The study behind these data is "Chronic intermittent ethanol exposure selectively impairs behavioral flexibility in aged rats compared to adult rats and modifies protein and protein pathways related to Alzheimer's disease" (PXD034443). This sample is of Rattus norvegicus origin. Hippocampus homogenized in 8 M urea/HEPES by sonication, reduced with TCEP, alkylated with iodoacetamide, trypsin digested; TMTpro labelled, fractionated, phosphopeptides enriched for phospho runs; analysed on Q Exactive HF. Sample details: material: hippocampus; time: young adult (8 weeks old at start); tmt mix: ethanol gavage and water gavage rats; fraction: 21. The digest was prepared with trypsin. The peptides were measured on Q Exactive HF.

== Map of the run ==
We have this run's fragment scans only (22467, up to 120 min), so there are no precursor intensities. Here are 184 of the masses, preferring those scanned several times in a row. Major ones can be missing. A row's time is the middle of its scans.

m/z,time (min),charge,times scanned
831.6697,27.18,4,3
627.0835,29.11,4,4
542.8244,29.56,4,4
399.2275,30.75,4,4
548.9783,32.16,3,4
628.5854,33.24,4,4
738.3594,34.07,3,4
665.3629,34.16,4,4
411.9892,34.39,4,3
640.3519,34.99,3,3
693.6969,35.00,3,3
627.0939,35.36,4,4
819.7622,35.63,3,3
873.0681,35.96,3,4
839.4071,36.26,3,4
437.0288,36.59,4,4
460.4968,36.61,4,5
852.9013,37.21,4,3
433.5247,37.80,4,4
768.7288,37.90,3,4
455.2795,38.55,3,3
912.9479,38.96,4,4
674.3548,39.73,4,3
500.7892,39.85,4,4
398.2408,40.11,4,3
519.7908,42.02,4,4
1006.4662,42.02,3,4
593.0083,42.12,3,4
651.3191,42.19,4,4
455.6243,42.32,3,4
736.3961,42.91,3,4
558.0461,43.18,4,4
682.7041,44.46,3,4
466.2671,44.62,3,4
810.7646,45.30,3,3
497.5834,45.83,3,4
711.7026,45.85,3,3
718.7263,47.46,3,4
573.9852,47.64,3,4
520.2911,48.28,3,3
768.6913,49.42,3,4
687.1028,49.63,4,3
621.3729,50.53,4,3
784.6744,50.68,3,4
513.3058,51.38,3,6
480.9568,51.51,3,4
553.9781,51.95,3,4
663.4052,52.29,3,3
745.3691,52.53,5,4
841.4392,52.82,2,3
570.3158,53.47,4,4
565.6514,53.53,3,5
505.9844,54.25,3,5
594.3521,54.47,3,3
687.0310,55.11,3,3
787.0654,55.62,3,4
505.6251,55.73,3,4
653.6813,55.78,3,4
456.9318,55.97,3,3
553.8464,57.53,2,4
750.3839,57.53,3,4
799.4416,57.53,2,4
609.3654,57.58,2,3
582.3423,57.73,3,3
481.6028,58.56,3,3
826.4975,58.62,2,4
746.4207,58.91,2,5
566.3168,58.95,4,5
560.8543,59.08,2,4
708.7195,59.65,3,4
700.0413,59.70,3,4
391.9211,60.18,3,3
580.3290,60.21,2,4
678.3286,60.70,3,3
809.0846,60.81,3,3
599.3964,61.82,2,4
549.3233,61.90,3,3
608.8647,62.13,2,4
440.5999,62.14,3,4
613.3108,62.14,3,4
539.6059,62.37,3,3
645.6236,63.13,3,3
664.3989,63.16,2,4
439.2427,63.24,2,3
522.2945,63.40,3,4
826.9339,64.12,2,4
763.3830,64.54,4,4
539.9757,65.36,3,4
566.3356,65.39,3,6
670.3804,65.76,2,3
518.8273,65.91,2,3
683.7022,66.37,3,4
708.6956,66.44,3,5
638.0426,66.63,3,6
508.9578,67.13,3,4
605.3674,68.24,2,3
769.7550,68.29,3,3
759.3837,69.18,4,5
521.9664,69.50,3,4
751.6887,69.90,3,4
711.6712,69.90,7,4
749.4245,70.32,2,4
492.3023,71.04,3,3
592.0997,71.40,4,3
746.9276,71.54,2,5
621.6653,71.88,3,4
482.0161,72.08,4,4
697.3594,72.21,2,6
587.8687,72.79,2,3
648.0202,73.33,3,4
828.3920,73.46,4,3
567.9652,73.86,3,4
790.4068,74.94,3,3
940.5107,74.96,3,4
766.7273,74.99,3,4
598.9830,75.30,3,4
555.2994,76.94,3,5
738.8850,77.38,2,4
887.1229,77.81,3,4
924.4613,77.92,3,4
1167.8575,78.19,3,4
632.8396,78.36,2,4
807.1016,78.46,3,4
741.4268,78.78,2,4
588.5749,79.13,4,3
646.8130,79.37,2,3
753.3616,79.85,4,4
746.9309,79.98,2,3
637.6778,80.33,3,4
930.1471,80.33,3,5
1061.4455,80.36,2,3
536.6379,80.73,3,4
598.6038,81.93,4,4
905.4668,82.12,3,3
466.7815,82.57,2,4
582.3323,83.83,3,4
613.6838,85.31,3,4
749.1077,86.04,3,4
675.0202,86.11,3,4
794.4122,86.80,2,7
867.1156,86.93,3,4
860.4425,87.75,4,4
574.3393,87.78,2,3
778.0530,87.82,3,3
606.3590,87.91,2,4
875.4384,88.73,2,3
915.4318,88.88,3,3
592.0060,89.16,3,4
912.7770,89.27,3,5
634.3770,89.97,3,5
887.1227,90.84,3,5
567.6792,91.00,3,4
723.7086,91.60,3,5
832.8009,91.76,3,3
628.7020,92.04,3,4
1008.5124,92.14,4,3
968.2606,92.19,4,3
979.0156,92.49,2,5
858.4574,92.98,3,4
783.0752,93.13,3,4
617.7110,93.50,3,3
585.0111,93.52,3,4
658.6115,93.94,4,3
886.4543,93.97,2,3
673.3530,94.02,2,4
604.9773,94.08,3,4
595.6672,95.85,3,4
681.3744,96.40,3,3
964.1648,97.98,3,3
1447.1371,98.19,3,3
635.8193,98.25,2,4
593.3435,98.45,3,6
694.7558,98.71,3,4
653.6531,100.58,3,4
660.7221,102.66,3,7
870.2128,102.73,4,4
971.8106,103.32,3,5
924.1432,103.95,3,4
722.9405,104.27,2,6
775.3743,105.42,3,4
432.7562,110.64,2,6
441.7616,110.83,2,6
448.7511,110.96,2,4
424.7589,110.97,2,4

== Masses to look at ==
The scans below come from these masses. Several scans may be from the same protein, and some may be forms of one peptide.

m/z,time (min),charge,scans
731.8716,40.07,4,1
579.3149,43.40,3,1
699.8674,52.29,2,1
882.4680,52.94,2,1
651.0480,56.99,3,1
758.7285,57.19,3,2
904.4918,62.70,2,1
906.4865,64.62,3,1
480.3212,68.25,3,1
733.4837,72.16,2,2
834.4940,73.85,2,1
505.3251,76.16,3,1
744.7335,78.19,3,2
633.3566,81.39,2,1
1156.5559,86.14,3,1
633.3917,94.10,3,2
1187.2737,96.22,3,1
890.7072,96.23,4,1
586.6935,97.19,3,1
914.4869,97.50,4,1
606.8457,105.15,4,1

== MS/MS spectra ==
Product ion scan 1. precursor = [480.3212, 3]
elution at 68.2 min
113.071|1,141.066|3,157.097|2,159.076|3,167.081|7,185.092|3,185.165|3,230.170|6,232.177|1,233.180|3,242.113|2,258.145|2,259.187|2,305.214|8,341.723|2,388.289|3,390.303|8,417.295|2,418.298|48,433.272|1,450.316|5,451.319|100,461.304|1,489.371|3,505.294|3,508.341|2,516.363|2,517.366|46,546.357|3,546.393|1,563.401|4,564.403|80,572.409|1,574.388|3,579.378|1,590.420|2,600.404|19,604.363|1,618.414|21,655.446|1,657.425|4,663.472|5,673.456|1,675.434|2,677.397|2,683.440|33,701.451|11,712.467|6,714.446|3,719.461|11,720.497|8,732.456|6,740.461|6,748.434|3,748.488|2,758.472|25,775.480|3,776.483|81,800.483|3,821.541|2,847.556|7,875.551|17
Peak labels: y1 = 451.319 | y2 = 564.403 | y3 = 663.472 | y4 = 720.497 | y5 = 821.541 | b1 = 418.298 | b2 = 517.366 | b3 = 618.414 | b4 = 719.461 | b5 = 776.483 | b6 = 875.551 | y2-18 = 546.393 | b3-18 = 600.404 | b4-18 = 701.451 | b5-18 = 758.472 | a1 = 390.303 | a2 = 489.371 | a3 = 590.420 | a5 = 748.488 | a6 = 847.556 | int(TG-18) = 141.066 | int(GV) = 157.097 | int(TG) = 159.076 | int(TGV) = 258.145 | cleaved tag = 305.214
Suggested sequence: (tmtpro)-LVTTGVLK(tmtpro) (99%)

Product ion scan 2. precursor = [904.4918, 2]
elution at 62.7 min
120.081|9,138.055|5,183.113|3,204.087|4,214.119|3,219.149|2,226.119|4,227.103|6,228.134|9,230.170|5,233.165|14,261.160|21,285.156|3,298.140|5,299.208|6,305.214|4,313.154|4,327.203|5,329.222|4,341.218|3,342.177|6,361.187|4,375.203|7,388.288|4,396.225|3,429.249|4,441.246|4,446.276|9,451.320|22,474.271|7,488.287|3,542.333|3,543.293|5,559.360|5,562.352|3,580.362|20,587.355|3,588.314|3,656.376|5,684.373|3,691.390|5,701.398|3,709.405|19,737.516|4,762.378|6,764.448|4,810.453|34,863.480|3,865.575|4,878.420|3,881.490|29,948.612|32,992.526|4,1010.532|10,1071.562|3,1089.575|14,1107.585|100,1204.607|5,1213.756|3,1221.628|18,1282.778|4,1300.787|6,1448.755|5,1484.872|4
Peak labels: y1 = 451.320 | y2 = 580.362 | y3 = 709.405 | y4 = 810.453 | y5 = 881.490 | y6 = 1010.532 | y7 = 1107.585 | y8 = 1221.628 | y11 = 1448.755 | b2 = 261.160 | b5 = 474.271 | b6 = 587.355 | b7 = 701.398 | y2-18 = 562.352 | y3-18 = 691.390 | y5-18 = 863.480 | y6-18 = 992.526 | y7-18 = 1089.575 | y8-17 = 1204.607 | b7-17 = 684.373 | a2 = 233.165 | a5 = 446.276 | a6 = 559.360 | int(VGG) = 214.119 | int(PE) = 227.103 | int(LN) = 228.134 | int(GLN) = 285.156 | int(PEA) = 298.140 | int(VGGL) = 327.203 | int(GGLN) = 342.177 | int(FVGG) = 361.187 | immonium F = 120.081 | cleaved tag = 305.214
Suggested sequence: IFVGGLNPEATEEK(tmtpro) (99%)

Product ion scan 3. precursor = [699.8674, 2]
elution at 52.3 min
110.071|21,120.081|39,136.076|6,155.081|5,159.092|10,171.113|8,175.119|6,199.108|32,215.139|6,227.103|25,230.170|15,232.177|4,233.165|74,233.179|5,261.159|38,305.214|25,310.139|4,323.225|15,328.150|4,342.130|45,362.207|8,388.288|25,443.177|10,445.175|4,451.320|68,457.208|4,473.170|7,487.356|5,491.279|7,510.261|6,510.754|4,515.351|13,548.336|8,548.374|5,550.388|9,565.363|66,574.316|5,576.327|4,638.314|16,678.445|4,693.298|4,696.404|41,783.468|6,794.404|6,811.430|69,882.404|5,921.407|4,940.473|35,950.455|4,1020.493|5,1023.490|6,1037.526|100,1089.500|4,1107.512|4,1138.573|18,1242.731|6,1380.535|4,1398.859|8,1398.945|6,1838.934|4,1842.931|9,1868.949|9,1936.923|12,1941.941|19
Peak labels: none made
Suggested sequence: unknown

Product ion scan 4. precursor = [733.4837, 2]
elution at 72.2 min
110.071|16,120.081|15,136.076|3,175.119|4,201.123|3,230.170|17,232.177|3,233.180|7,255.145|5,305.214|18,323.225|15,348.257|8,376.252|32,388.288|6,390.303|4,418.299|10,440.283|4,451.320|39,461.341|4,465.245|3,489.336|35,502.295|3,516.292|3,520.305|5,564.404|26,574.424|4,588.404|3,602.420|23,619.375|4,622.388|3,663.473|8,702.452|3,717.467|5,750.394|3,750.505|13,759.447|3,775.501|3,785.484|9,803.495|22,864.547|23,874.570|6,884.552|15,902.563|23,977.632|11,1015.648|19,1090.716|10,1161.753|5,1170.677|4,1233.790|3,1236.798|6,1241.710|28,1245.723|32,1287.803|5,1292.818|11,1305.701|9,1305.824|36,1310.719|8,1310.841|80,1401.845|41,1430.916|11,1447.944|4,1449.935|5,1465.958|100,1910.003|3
Peak labels: y1 = 451.320 | y2 = 564.404 | y3 = 663.473 | y4 = 750.505 | y5 = 864.547 | y6 = 977.632 | y7 = 1090.716 | b1 = 376.252 | b2 = 489.336 | b3 = 602.420 | b5 = 803.495 | b6 = 902.563 | b7 = 1015.648 | b5-18 = 785.484 | b6-18 = 884.552 | a1 = 348.257 | a2 = 461.341 | a3 = 574.424 | a5 = 775.501 | a6 = 874.570 | parent = 1465.958 | cleaved tag = 305.214
Suggested sequence: (tmtpro)-ALINSVIK(tmtpro) (99%)

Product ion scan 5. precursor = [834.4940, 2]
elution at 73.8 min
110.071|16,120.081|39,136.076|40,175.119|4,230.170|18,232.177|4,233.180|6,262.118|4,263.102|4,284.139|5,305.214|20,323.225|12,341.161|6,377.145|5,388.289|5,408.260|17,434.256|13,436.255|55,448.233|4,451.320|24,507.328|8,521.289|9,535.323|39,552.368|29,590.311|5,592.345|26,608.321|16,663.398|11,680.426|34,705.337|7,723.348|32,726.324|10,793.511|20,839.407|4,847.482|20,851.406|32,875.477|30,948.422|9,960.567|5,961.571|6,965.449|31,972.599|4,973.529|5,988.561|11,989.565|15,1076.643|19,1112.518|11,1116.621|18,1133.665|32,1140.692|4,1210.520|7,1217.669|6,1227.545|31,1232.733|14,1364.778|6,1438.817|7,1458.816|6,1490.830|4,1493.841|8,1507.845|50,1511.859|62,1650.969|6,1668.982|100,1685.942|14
Peak labels: y1 = 451.320 | y2 = 552.368 | y3 = 680.426 | y4 = 793.511 | y6 = 1076.643 | y7 = 1133.665 | y8 = 1232.733 | b1 = 436.255 | b2 = 535.323 | b3 = 592.345 | b5 = 875.477 | b6 = 988.561 | b7 = 1116.621 | b8 = 1217.669 | y3-17 = 663.398 | y5-18 = 961.571 | a1 = 408.260 | a2 = 507.328 | a5 = 847.482 | a6 = 960.567 | int(GPW) = 341.161 | cleaved tag = 305.214
Suggested sequence: (tmtpro)-MVGPWIQTK(tmtpro) (99%)

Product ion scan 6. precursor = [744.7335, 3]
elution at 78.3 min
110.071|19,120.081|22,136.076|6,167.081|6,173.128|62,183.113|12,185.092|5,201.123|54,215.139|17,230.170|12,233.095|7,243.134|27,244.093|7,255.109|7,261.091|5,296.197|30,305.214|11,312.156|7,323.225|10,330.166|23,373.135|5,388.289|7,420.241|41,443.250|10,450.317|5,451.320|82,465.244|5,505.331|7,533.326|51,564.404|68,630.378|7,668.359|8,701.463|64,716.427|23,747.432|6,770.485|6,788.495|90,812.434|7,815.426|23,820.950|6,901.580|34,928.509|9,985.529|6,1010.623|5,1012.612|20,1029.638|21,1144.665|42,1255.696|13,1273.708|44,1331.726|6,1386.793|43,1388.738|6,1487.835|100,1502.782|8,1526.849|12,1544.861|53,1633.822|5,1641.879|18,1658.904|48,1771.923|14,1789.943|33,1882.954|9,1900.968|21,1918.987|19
Peak labels: y1 = 451.320 | y2 = 564.404 | y3 = 701.463 | y4 = 788.495 | y5 = 901.580 | y6 = 1029.638 | y7 = 1144.665 | y8 = 1273.708 | y9 = 1386.793 | y10 = 1487.835 | y11 = 1544.861 | y12 = 1658.904 | y13 = 1789.943 | y14 = 1918.987 | b2 = 201.123 | b4 = 443.250 | y4-18 = 770.485 | y6-17 = 1012.612 | y8-18 = 1255.696 | y11-18 = 1526.849 | y12-17 = 1641.879 | y12-18^2 = 820.950 | y13-18 = 1771.923 | y14-18 = 1900.968 | b2-18 = 183.113 | b3-18 = 296.197 | a2 = 173.128 | int(TL) = 215.139 | int(EM-28) = 233.095 | int(IE) = 243.134 | int(DQ) = 244.093 | int(EM) = 261.091 | int(SIE-18) = 312.156 | int(SIE) = 330.166 | int(EDQ) = 373.135 | immonium H = 110.071 | cleaved tag = 305.214
Suggested sequence: ISIEMNGTLEDQLSHLK(tmtpro) (99%)

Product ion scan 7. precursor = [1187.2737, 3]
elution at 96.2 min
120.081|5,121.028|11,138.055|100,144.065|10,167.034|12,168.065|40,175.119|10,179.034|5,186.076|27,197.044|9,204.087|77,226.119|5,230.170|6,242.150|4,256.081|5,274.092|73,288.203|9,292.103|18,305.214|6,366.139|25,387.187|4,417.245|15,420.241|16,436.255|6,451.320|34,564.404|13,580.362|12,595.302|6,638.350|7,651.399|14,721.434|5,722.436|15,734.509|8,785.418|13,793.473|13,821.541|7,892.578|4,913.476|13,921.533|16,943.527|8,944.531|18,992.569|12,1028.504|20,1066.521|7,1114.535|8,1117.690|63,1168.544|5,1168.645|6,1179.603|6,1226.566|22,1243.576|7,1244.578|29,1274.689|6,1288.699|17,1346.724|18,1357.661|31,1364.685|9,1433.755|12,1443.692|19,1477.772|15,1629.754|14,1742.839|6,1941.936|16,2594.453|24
Peak labels: y1 = 451.320 | y2 = 580.362 | y3 = 651.399 | y4 = 722.436 | y5 = 793.473 | y7 = 921.533 | y8 = 992.569 | y12 = 1346.724 | y13 = 1433.755 | b1 = 436.255 | b3 = 638.350 | b4 = 785.418 | b5 = 913.476 | b6 = 1028.504 | b8 = 1244.578 | b9 = 1357.661 | b8-18 = 1226.566 | int(GPA) = 226.119 | int(ELSG) = 387.187 | immonium F = 120.081 | cleaved tag = 305.214
Suggested sequence: (tmtpro)-MTTFQDSELSGELQAALSGPAEAGAAAAEK(tmtpro) (99%)

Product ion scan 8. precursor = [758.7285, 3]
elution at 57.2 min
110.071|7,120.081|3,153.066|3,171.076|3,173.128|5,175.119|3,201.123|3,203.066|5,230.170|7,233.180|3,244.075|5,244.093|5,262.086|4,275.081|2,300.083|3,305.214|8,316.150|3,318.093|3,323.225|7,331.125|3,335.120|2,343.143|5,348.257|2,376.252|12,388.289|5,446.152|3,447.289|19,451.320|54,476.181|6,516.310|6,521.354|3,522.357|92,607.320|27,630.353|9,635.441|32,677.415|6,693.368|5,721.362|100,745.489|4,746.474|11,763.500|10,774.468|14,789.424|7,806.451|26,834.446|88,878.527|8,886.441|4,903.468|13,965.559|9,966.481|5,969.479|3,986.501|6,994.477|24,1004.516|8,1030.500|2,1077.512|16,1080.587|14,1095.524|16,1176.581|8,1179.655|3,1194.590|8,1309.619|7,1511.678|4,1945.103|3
Peak labels: y1 = 451.320 | y2 = 522.357 | y3 = 635.441 | y4 = 763.500 | y5 = 878.527 | y6 = 965.559 | y7 = 1080.587 | y8 = 1179.655 | b1 = 376.252 | b2 = 447.289 | b3 = 607.320 | b4 = 721.362 | b5 = 834.446 | b6 = 994.477 | b7 = 1095.524 | b8 = 1194.590 | b9 = 1309.619 | b11 = 1511.678 | y4-18 = 745.489 | y4-17 = 746.474 | b7-18 = 1077.512 | b8-18 = 1176.581 | a1 = 348.257 | a4 = 693.368 | a5 = 806.451 | a6 = 966.481 | int(TV-28) = 173.128 | int(TV) = 201.123 | int(DS) = 203.066 | int(C(cam)T-18) = 244.075 | int(DQ) = 244.093 | int(C(cam)T) = 262.086 | int(C(cam)N) = 275.081 | int(DSD-18) = 300.083 | int(TVD) = 316.150 | int(DSD) = 318.093 | int(SDQ) = 331.125 | int(DSDQ) = 446.152 | int(C(cam)TVD) = 476.181 | cleaved tag = 305.214
Suggested sequence: (tmtpro)-AAC(cam)NIC(cam)TVDSDQLAK(tmtpro) (99%)

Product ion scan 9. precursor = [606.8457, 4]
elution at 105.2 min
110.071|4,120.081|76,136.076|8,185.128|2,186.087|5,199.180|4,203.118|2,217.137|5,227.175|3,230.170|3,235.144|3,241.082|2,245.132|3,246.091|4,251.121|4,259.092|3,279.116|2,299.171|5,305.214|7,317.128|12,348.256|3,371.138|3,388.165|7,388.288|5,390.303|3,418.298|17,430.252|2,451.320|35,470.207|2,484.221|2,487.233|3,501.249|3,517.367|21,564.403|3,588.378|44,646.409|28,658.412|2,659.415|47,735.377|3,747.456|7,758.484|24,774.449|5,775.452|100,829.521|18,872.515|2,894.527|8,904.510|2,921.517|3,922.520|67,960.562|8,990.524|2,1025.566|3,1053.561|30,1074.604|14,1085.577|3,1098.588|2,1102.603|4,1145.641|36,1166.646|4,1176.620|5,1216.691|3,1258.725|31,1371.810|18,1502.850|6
Peak labels: y1 = 451.320 | y2 = 588.378 | y3 = 659.415 | y4 = 758.484 | y5 = 829.521 | y6 = 960.562 | y7 = 1074.604 | y8 = 1145.641 | y9 = 1258.725 | y10 = 1371.810 | y11 = 1502.850 | b1 = 418.298 | b2 = 517.367 | b3 = 646.409 | b4 = 775.452 | b5 = 922.520 | b6 = 1053.561 | b7 = 1166.646 | b5-18 = 904.510 | a1 = 390.303 | a4 = 747.456 | a5 = 894.527 | a6 = 1025.566 | int(LA) = 185.128 | int(AN) = 186.087 | int(LL-28) = 199.180 | int(ML-28) = 217.137 | int(LL) = 227.175 | int(EE-18) = 241.082 | int(ML) = 245.132 | int(NM) = 246.091 | int(FM-28) = 251.121 | int(EE) = 259.092 | int(FM) = 279.116 | int(LAN) = 299.171 | int(ANM) = 317.128 | int(ANMA) = 388.165 | immonium H = 110.071 | immonium F = 120.081 | cleaved tag = 305.214
Suggested sequence: (tmtpro)-LVEEFMLLANMAVAHK(tmtpro) (99%)

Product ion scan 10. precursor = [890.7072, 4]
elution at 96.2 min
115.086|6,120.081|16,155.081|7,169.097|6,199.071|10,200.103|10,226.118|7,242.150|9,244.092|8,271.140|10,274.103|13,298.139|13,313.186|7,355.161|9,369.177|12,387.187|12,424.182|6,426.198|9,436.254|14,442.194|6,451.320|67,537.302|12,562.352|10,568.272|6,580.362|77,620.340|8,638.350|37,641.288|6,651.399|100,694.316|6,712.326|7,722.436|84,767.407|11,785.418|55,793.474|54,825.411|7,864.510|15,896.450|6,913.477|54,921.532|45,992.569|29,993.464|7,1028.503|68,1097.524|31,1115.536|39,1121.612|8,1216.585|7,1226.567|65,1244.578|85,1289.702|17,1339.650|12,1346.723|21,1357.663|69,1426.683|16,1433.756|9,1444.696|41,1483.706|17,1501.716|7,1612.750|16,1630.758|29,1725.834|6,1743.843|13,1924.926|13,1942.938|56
The same neutral mass as scan 7, at another charge and at about the same time. Recurring here: scan 7's y2, y3, y4, y5, y7, y8, y12 and y13.
Peak labels: y1 = 451.320 | y2 = 580.362 | y3 = 651.399 | y4 = 722.436 | y5 = 793.474 | y6 = 864.510 | y7 = 921.532 | y8 = 992.569 | y9 = 1121.612 | y11 = 1289.702 | y12 = 1346.723 | y13 = 1433.756 | b1 = 436.254 | b2 = 537.302 | b3 = 638.350 | b4 = 785.418 | b5 = 913.477 | b6 = 1028.503 | b7 = 1115.536 | b8 = 1244.578 | b9 = 1357.663 | b10 = 1444.696 | b11 = 1501.716 | b12 = 1630.758 | b13 = 1743.843 | b15 = 1942.938 | y2-18 = 562.352 | b3-18 = 620.340 | b4-18 = 767.407 | b5-17 = 896.450 | b7-18 = 1097.524 | b8-18 = 1226.567 | b9-18 = 1339.650 | b10-18 = 1426.683 | b11-18 = 1483.706 | b12-18 = 1612.750 | b13-18 = 1725.834 | b15-18 = 1924.926 | a8 = 1216.585 | int(GP) = 155.081 | int(PA) = 169.097 | int(QA) = 200.103 | int(GPA) = 226.118 | int(LQ) = 242.150 | int(QD) = 244.092 | int(QAA) = 271.140 | int(SGE) = 274.103 | int(PAE) = 298.139 | int(LQA) = 313.186 | int(GPAE) = 355.161 | int(PAEA) = 369.177 | int(ELSG) = 387.187 | int(PAEAG) = 426.198 | immonium F = 120.081
Suggested sequence: (tmtpro)-MTTFQDSELSGELQAALSGPAEAGAAAAEK(tmtpro) (99%)

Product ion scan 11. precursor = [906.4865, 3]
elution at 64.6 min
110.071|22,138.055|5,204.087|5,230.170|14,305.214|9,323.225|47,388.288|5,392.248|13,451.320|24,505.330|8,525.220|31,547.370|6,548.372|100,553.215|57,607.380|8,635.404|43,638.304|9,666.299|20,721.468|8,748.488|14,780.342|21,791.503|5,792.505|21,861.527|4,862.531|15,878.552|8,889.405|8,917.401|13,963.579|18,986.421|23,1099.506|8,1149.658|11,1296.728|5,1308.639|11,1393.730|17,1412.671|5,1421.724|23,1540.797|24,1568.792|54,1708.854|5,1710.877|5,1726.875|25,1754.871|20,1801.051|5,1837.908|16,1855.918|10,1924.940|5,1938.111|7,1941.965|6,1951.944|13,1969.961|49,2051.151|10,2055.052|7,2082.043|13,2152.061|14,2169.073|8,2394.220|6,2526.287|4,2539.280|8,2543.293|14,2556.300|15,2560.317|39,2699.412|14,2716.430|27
Peak labels: y1 = 451.320 | y2 = 548.372 | y3 = 635.404 | y4 = 748.488 | y5 = 862.531 | y6 = 963.579 | y7 = 1149.658 | y8 = 1296.728 | b10 = 1308.639 | b11 = 1421.724 | b12 = 1568.792 | b13 = 1754.871 | b14 = 1855.918 | b15 = 1969.961 | b14-18 = 1837.908 | b15-18 = 1951.944 | b17-18 = 2152.061 | a11 = 1393.730 | a12 = 1540.797 | a13 = 1726.875 | a15 = 1941.965 | immonium H = 110.071 | cleaved tag = 305.214
Suggested sequence: (tmtpro)-FN(-nh3)GGGHINHSIFWTNLSPK(tmtpro) (35%); else (tmtpro)-FNGGGHIN(-nh3)HSIFWTNLSPK(tmtpro) (35%)
Same sequence; the site is what is uncertain.

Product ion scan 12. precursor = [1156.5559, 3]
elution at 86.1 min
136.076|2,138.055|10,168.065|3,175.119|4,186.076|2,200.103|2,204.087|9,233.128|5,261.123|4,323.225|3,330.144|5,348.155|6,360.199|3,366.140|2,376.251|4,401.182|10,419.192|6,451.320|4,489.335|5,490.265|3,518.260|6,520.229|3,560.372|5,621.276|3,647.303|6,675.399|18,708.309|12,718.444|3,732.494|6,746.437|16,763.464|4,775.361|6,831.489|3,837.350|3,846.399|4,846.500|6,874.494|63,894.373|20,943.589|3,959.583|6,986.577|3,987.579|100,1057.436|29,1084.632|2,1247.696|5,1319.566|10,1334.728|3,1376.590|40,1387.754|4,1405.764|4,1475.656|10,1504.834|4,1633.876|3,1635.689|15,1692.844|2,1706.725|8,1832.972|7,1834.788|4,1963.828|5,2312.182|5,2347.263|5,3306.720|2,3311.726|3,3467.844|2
Peak labels: y1 = 175.119 | y3 = 360.199 | y4 = 520.229 | y5 = 621.276 | y6 = 708.309 | y7 = 837.350 | y8 = 894.373 | y9 = 1057.436 | y11 = 1319.566 | y12 = 1376.590 | y13 = 1475.656 | y14 = 1635.689 | y15 = 1706.725 | y16 = 1834.788 | y17 = 1963.828 | b1 = 376.251 | b2 = 489.335 | b3 = 560.372 | b4 = 675.399 | b5 = 746.437 | b6 = 874.494 | b7 = 987.579 | b8 = 1084.632 | b9 = 1247.696 | b10 = 1334.728 | b11 = 1405.764 | b12 = 1504.834 | b13 = 1633.876 | b15 = 1832.972 | b11-18 = 1387.754 | a5 = 718.444 | a6 = 846.500 | a7 = 959.583 | int(AQ) = 200.103 | int(PY-28) = 233.128 | int(PY) = 261.123 | int(PYS-18) = 330.144 | int(PYS) = 348.155 | int(PYSA) = 419.192 | int(PYSAV) = 518.260 | int(PYSAVE) = 647.303 | immonium Y = 136.076
Suggested sequence: (tmtpro)-ALADAQIPYSAVEQAC(cam)VGYVYGESTC(cam)GQR (99%)

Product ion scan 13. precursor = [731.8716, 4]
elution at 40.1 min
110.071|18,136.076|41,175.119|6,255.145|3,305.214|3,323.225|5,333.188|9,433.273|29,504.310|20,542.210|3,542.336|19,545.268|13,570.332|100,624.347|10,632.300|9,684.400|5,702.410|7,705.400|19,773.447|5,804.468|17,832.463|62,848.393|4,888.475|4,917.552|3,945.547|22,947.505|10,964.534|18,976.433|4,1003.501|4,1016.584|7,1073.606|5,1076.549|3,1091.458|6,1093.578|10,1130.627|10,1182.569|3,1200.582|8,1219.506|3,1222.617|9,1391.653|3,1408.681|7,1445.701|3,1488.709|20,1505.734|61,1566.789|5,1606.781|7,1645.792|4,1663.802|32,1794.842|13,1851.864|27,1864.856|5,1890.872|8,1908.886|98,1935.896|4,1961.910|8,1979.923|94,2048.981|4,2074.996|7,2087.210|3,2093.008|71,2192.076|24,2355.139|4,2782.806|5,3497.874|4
Peak labels: y1 = 175.119 | y6 = 624.347 | y9 = 964.534 | y10 = 1093.578 | y11 = 1222.617 | y13 = 1408.681 | y14 = 1505.734 | y15 = 1606.781 | y16 = 1663.802 | y17 = 1794.842 | y18 = 1851.864 | y19 = 1908.886 | y20 = 1979.923 | y21 = 2093.008 | y22 = 2192.076 | y23 = 2355.139 | b1 = 433.273 | b2 = 570.332 | b4 = 832.463 | b5 = 945.547 | b6 = 1016.584 | b7 = 1073.606 | b8 = 1130.627 | y2-17 = 255.145 | y9-17 = 947.505 | y10-17 = 1076.549 | y13-17 = 1391.653 | y14-17 = 1488.709 | y16-18 = 1645.792 | y19-18 = 1890.872 | y20-18 = 1961.910 | y21-18 = 2074.996 | a2 = 542.336 | a3 = 705.400 | a4 = 804.468 | a5 = 917.552 | int(PGEEE) = 542.210 | immonium H = 110.071 | immonium Y = 136.076 | cleaved tag = 305.214
Suggested sequence: (tmtpro)-QHYVLAGGMGTPGEEEPSRPSPAPR (99%)

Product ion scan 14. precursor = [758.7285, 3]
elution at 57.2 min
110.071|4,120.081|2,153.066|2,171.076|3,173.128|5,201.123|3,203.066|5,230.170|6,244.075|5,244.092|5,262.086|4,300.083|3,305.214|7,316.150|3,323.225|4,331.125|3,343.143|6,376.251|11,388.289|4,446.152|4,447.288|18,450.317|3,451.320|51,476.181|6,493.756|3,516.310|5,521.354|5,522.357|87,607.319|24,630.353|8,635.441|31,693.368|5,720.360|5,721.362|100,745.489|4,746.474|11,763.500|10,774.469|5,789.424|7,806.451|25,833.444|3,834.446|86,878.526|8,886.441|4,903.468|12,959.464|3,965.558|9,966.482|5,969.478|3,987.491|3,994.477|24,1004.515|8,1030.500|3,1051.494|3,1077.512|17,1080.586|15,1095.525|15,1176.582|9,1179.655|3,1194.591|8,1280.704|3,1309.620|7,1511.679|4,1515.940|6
The same precursor as scan 8 and at about the same time. The peaks in common include scan 8's y1, y2, y3, y4, y5, y6, y7 and y8.
Peak labels: y1 = 451.320 | y2 = 522.357 | y3 = 635.441 | y4 = 763.500 | y5 = 878.526 | y6 = 965.558 | y7 = 1080.586 | y8 = 1179.655 | y9 = 1280.704 | b1 = 376.251 | b2 = 447.288 | b3 = 607.319 | b4 = 721.362 | b5 = 834.446 | b6 = 994.477 | b7 = 1095.525 | b8 = 1194.591 | b9 = 1309.620 | b11 = 1511.679 | y4-18 = 745.489 | y4-17 = 746.474 | b7-18 = 1077.512 | b8-18 = 1176.582 | a4 = 693.368 | a5 = 806.451 | a6 = 966.482 | int(TV-28) = 173.128 | int(TV) = 201.123 | int(DS) = 203.066 | int(C(cam)T-18) = 244.075 | int(DQ) = 244.092 | int(C(cam)T) = 262.086 | int(TVD) = 316.150 | int(SDQ) = 331.125 | int(DSDQ) = 446.152 | int(C(cam)TVD) = 476.181 | cleaved tag = 305.214
Suggested sequence: (tmtpro)-AAC(cam)NIC(cam)TVDSDQLAK(tmtpro) (99%)

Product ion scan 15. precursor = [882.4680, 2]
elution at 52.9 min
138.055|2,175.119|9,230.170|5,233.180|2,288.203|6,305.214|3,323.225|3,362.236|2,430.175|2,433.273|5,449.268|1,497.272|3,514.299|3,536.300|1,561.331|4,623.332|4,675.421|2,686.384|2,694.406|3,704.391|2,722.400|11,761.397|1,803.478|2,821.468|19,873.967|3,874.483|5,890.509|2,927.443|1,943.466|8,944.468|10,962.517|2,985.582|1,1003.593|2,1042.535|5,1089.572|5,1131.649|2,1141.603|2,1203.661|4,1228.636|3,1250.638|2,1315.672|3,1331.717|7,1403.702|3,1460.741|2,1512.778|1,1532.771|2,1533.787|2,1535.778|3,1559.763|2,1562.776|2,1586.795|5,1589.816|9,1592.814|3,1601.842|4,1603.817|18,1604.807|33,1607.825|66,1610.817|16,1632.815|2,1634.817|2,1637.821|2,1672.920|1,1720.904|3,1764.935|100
Peak labels: y1 = 175.119 | y2 = 288.203 | y4 = 514.299 | y6 = 686.384 | y8 = 943.466 | y9 = 1042.535 | y10 = 1141.603 | y11 = 1228.636 | y12 = 1315.672 | b1 = 362.236 | b2 = 449.268 | b3 = 536.300 | b4 = 623.332 | b5 = 722.400 | b6 = 821.468 | b10 = 1250.638 | b13 = 1589.816 | y4-17 = 497.272 | b5-18 = 704.391 | a5 = 694.406 | int(PC(cam)AT) = 430.175 | cleaved tag = 305.214
Suggested sequence: (tmtpro)-GSSSVVPC(cam)ATPELR (99%)

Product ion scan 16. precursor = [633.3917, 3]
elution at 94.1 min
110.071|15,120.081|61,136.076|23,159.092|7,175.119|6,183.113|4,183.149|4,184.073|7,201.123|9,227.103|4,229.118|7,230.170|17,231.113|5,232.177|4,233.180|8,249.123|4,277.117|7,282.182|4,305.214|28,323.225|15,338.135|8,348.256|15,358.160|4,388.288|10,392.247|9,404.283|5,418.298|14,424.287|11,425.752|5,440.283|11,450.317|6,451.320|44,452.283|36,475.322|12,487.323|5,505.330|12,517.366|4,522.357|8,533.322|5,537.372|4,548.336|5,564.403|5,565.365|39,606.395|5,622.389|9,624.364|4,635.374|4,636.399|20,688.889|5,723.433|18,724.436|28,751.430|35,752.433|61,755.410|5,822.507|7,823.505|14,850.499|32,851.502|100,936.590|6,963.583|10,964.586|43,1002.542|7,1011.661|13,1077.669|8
Peak labels: y1 = 451.320 | y2 = 565.365 | y3 = 636.399 | y4 = 723.433 | y5 = 822.507 | b1 = 418.298 | b2 = 475.322 | b3 = 622.389 | b4 = 751.430 | b5 = 850.499 | b6 = 963.583 | y2-17 = 548.336 | immonium F = 120.081 | cleaved tag = 305.214
Suggested sequence: (tmtpro)-LGFEVILVSANK(tmtpro) (99%)

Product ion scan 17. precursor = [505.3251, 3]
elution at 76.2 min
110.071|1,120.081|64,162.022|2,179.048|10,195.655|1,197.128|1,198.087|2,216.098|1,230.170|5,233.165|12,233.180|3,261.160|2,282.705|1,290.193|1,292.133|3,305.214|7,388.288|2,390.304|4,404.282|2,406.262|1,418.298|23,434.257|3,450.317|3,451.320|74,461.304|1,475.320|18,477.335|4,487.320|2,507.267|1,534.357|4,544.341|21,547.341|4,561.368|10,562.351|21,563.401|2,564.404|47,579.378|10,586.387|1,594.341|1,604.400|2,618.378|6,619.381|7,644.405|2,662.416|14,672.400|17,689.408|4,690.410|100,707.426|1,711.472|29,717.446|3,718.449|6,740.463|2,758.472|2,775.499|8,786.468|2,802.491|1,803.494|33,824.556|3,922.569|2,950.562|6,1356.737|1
Peak labels: y1 = 451.320 | y2 = 564.404 | y2^2 = 282.705 | y3 = 711.472 | y4 = 824.556 | b1 = 418.298 | b2 = 475.320 | b3 = 562.351 | b4 = 690.410 | b5 = 803.494 | b6 = 950.562 | b3-18 = 544.341 | b4-18 = 672.400 | b5-17 = 786.468 | a1 = 390.304 | a3 = 534.357 | a4 = 662.416 | a5 = 775.499 | a6 = 922.569 | int(SQ-18) = 198.087 | int(SQ) = 216.098 | int(IF-28) = 233.165 | int(IF) = 261.160 | immonium F = 120.081 | cleaved tag = 305.214
Suggested sequence: (tmtpro)-LGSQIFIK(tmtpro) (99%)

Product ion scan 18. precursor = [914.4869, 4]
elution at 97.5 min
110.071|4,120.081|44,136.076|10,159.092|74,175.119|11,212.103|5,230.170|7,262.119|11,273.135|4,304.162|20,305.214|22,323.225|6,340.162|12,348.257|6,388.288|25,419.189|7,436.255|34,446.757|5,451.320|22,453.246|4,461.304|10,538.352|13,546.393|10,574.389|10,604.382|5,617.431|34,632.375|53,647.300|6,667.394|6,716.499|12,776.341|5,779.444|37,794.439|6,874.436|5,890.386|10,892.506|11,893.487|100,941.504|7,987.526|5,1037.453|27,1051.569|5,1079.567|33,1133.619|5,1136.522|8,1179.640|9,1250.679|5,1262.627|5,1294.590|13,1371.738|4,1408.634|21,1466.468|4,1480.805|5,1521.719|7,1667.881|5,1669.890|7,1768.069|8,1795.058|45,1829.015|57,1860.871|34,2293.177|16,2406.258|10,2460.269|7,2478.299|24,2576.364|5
Peak labels: y1 = 175.119 | y2 = 304.162 | y3 = 419.189 | y5 = 647.300 | y6 = 776.341 | y7 = 890.386 | y8 = 1037.453 | y9 = 1136.522 | y11 = 1294.590 | y12 = 1408.634 | y13 = 1521.719 | y16 = 1860.871 | y17 = 2293.177 | y18 = 2406.258 | y20 = 2576.364 | b1 = 436.255 | b3 = 632.375 | b4 = 779.444 | b5 = 893.487 | b6 = 1079.567 | b10 = 1795.058 | y19-17 = 2460.269 | b24-17^2 = 1667.881 | a3 = 604.382 | a6 = 1051.569 | int(PN) = 212.103 | int(FN) = 262.119 | int(PNQ) = 340.162 | int(PNQI) = 453.246 | int(LK(tmtpro)) = 546.393 | int(ALK(tmtpro)) = 617.431 | int(VALK(tmtpro)) = 716.499 | immonium F = 120.081 | immonium W = 159.092 | cleaved tag = 305.214
Suggested sequence: (tmtpro)-MPVFNWVALK(tmtpro)PNQINGTVFNEIDDER (99%)

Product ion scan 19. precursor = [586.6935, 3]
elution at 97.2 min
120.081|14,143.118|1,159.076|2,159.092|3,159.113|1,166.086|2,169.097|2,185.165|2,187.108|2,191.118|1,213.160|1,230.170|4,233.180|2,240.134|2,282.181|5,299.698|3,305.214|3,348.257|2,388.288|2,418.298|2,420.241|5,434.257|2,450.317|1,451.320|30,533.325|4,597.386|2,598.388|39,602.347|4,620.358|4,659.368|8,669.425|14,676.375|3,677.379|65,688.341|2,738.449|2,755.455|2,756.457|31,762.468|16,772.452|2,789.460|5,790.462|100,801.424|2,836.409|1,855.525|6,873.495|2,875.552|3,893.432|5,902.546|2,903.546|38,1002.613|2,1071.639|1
Peak labels: y1 = 451.320 | y2 = 598.388 | y2^2 = 299.698 | y3 = 669.425 | y4 = 756.457 | y5 = 855.525 | b1 = 420.241 | b2 = 533.325 | b3 = 620.358 | b4 = 677.379 | b5 = 790.462 | b6 = 903.546 | b7 = 1002.613 | y4-18 = 738.449 | b3-18 = 602.347 | b4-18 = 659.368 | b5-18 = 772.452 | b8-18 = 1071.639 | a5 = 762.468 | a6 = 875.552 | int(SA) = 159.076 | int(VS-28) = 159.113 | int(VS-18) = 169.097 | int(LV-28) = 185.165 | int(VS) = 187.108 | int(LV) = 213.160 | immonium F = 120.081 | cleaved tag = 305.214
Suggested sequence: (tmtpro)-DLSGLLVSAFK(tmtpro) (99%)

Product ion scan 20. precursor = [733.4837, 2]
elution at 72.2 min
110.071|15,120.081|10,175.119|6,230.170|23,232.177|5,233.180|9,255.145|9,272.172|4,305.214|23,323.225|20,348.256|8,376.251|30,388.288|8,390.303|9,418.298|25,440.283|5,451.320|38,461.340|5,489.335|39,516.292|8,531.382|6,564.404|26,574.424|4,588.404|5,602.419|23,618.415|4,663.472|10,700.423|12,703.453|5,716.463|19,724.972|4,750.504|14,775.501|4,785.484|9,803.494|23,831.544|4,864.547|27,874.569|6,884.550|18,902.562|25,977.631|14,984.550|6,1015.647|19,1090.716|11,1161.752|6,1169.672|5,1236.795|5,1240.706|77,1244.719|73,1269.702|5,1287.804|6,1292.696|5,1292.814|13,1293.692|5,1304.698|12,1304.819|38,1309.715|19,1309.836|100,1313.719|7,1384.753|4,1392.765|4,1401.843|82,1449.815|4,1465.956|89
The same precursor as scan 4 and at about the same time. Shared peaks include that scan's b7, y1, y2, y3, y4, y5, y6 and y7.
Peak labels: y1 = 451.320 | y2 = 564.404 | y3 = 663.472 | y4 = 750.504 | y5 = 864.547 | y6 = 977.631 | y7 = 1090.716 | b1 = 376.251 | b2 = 489.335 | b3 = 602.419 | b4 = 716.463 | b5 = 803.494 | b6 = 902.562 | b7 = 1015.647 | b5-18 = 785.484 | b6-18 = 884.550 | a1 = 348.256 | a2 = 461.340 | a3 = 574.424 | a5 = 775.501 | a6 = 874.569 | parent-17^2 = 724.972 | parent = 1465.956 | cleaved tag = 305.214
Suggested sequence: (tmtpro)-ALINSVIK(tmtpro) (99%)

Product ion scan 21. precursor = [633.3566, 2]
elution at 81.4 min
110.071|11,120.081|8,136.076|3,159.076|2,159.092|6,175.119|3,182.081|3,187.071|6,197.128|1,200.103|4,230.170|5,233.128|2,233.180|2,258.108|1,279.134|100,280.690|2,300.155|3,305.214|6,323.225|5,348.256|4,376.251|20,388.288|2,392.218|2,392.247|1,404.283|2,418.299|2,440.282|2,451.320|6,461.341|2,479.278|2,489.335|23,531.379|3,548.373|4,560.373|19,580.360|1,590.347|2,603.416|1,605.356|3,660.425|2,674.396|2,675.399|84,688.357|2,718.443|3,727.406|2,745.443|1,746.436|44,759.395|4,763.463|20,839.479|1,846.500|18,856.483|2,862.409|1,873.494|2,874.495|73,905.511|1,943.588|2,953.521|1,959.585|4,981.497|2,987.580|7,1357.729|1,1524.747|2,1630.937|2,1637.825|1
Against scan 12, the neutral mass is about 2201.95 Da lighter. Shared peaks include scan 12's b1, b2, b3, b4, b5, b6 and b7.
Peak labels: y1 = 182.081 | y2 = 279.134 | y3 = 392.218 | b1 = 376.251 | b2 = 489.335 | b3 = 560.373 | b4 = 675.399 | b5 = 746.436 | b6 = 874.495 | b7 = 987.580 | b6-18 = 856.483 | a1 = 348.256 | a2 = 461.341 | a5 = 718.443 | a6 = 846.500 | a7 = 959.585 | int(AD-28) = 159.076 | int(AD) = 187.071 | int(AQ) = 200.103 | int(ADA) = 258.108 | int(LAD) = 300.155 | immonium Y = 136.076 | cleaved tag = 305.214
Suggested sequence: (tmtpro)-ALADAQIPY (99%)

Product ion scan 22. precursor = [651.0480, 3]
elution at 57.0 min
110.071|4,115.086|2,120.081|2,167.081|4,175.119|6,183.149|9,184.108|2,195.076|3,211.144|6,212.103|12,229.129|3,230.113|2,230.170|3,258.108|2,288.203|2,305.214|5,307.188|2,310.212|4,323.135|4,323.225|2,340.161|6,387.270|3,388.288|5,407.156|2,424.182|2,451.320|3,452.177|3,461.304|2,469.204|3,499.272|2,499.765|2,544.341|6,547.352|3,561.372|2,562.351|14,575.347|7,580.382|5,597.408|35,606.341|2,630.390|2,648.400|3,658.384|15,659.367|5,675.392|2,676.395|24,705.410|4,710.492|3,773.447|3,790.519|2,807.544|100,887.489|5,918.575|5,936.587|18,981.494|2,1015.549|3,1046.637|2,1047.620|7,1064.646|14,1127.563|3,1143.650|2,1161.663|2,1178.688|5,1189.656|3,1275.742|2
Peak labels: y1 = 175.119 | y2 = 288.203 | y3 = 387.270 | y5 = 597.408 | y6 = 710.492 | y7 = 807.544 | y8 = 936.587 | y9 = 1064.646 | y10 = 1178.688 | y11 = 1275.742 | b2 = 562.351 | b3 = 676.395 | b4 = 773.447 | b5 = 887.489 | b6 = 1015.549 | y5-17 = 580.382 | y7-17 = 790.519 | y8-18 = 918.575 | y9-18 = 1046.637 | y9-17 = 1047.620 | y10-17 = 1161.663 | b2-18 = 544.341 | b3-18 = 658.384 | b3-17 = 659.367 | b6-18^2 = 499.272 | b6-17^2 = 499.765 | b7-17 = 1127.563 | a3 = 648.400 | int(PI-28) = 183.149 | int(NP-28) = 184.108 | int(PI) = 211.144 | int(NP) = 212.103 | int(QE-28) = 230.113 | int(QE) = 258.108 | int(PIV) = 310.212 | int(PNQ) = 340.161 | int(PNQE) = 469.204 | int(K(tmtpro)N) = 547.352 | cleaved tag = 305.214
Suggested sequence: EK(tmtpro)NPNQEPIPIVLR (99%)

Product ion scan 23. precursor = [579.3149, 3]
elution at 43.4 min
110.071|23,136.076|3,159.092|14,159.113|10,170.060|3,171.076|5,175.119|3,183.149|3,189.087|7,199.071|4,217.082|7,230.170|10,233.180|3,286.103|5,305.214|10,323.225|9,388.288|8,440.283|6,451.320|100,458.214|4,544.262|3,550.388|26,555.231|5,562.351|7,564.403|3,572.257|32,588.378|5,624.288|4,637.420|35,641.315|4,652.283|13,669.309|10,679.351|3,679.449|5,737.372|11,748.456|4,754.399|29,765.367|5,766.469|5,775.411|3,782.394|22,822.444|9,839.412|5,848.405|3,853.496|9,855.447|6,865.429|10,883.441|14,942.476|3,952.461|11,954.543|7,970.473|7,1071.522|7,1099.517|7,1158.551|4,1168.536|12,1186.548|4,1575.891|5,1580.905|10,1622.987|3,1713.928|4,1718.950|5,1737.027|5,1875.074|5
Peak labels: y1 = 451.320 | y2 = 550.388 | y3 = 637.420 | y4 = 766.469 | y5 = 853.496 | y6 = 954.543 | b3 = 458.214 | b4 = 572.257 | b5 = 669.309 | b6 = 782.394 | b7 = 883.441 | b8 = 970.473 | b9 = 1099.517 | b10 = 1186.548 | y4-18 = 748.456 | b4-17 = 555.231 | b5-17 = 652.283 | b6-17 = 765.367 | b7-18 = 865.429 | b8-18 = 952.461 | b10-18 = 1168.536 | a4 = 544.262 | a5 = 641.315 | a6 = 754.399 | a7 = 855.447 | a8 = 942.476 | a9 = 1071.522 | a10 = 1158.551 | int(TS-18) = 171.076 | int(TS) = 189.087 | int(SE-18) = 199.071 | int(SE) = 217.082 | immonium W = 159.092 | cleaved tag = 305.214
Suggested sequence: WDRNPLTSESVK(tmtpro) (99%)

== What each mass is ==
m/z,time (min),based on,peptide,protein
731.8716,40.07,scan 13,(tmtpro)-QHYVLAGGMGTPGEEEPSRPSPAPR,Hip1r
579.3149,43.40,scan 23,WDRNPLTSESVK(tmtpro),Pgm2
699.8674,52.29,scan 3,no label,-
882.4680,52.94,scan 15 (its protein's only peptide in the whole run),(tmtpro)-GSSSVVPC(cam)ATPELR,Rtn4rl1 (rests on one peptide)
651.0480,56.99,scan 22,EK(tmtpro)NPNQEPIPIVLR,Arhgap1
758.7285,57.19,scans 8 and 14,(tmtpro)-AAC(cam)NIC(cam)TVDSDQLAK(tmtpro),Lyst
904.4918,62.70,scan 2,IFVGGLNPEATEEK(tmtpro),Hnrnpab
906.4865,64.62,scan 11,(tmtpro)-FN(-nh3)GGGHINHSIFWTNLSPK(tmtpro) (only a guess),"Sod2, if the peptide is right"
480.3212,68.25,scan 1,(tmtpro)-LVTTGVLK(tmtpro),H1-0
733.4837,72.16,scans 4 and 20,(tmtpro)-ALINSVIK(tmtpro),Lyst
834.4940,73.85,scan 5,(tmtpro)-MVGPWIQTK(tmtpro),Actn4
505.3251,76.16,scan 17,(tmtpro)-LGSQIFIK(tmtpro),Tjp2
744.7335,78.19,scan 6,ISIEMNGTLEDQLSHLK(tmtpro),Actn4
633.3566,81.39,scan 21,(tmtpro)-ALADAQIPY,Scp2
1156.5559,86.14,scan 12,(tmtpro)-ALADAQIPYSAVEQAC(cam)VGYVYGESTC(cam)GQR,Scp2
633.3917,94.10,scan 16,(tmtpro)-LGFEVILVSANK(tmtpro),Sestd1
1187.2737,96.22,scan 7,(tmtpro)-MTTFQDSELSGELQAALSGPAEAGAAAAEK(tmtpro),Caskin1
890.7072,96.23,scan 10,(tmtpro)-MTTFQDSELSGELQAALSGPAEAGAAAAEK(tmtpro),Caskin1
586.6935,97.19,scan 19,(tmtpro)-DLSGLLVSAFK(tmtpro),Lyst
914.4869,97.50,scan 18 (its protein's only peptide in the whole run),(tmtpro)-MPVFNWVALK(tmtpro)PNQINGTVFNEIDDER,Fmnl2 (rests on one peptide)
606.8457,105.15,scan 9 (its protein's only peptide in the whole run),(tmtpro)-LVEEFMLLANMAVAHK(tmtpro),Dis3l2 (rests on one peptide)

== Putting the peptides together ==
- Scans 4, 8, 14, 19 and 20: 3 peptides of Lysosomal-trafficking regulator (Lyst, A0A8I6B436). These scans cover residues 471-478, 515-525 and 635-649 of its 3840 residues.
- Scans 5 and 6: 2 peptides of Alpha-actinin-4 (Actn4, Q9QXQ0). These scans cover residues 660-668 and 675-691 of its 911 residues.
- Scans 12 and 21: 2 peptides of Sterol carrier protein 2 (Scp2, A6JYU0). These scans cover residues 46-74 of its 547 residues.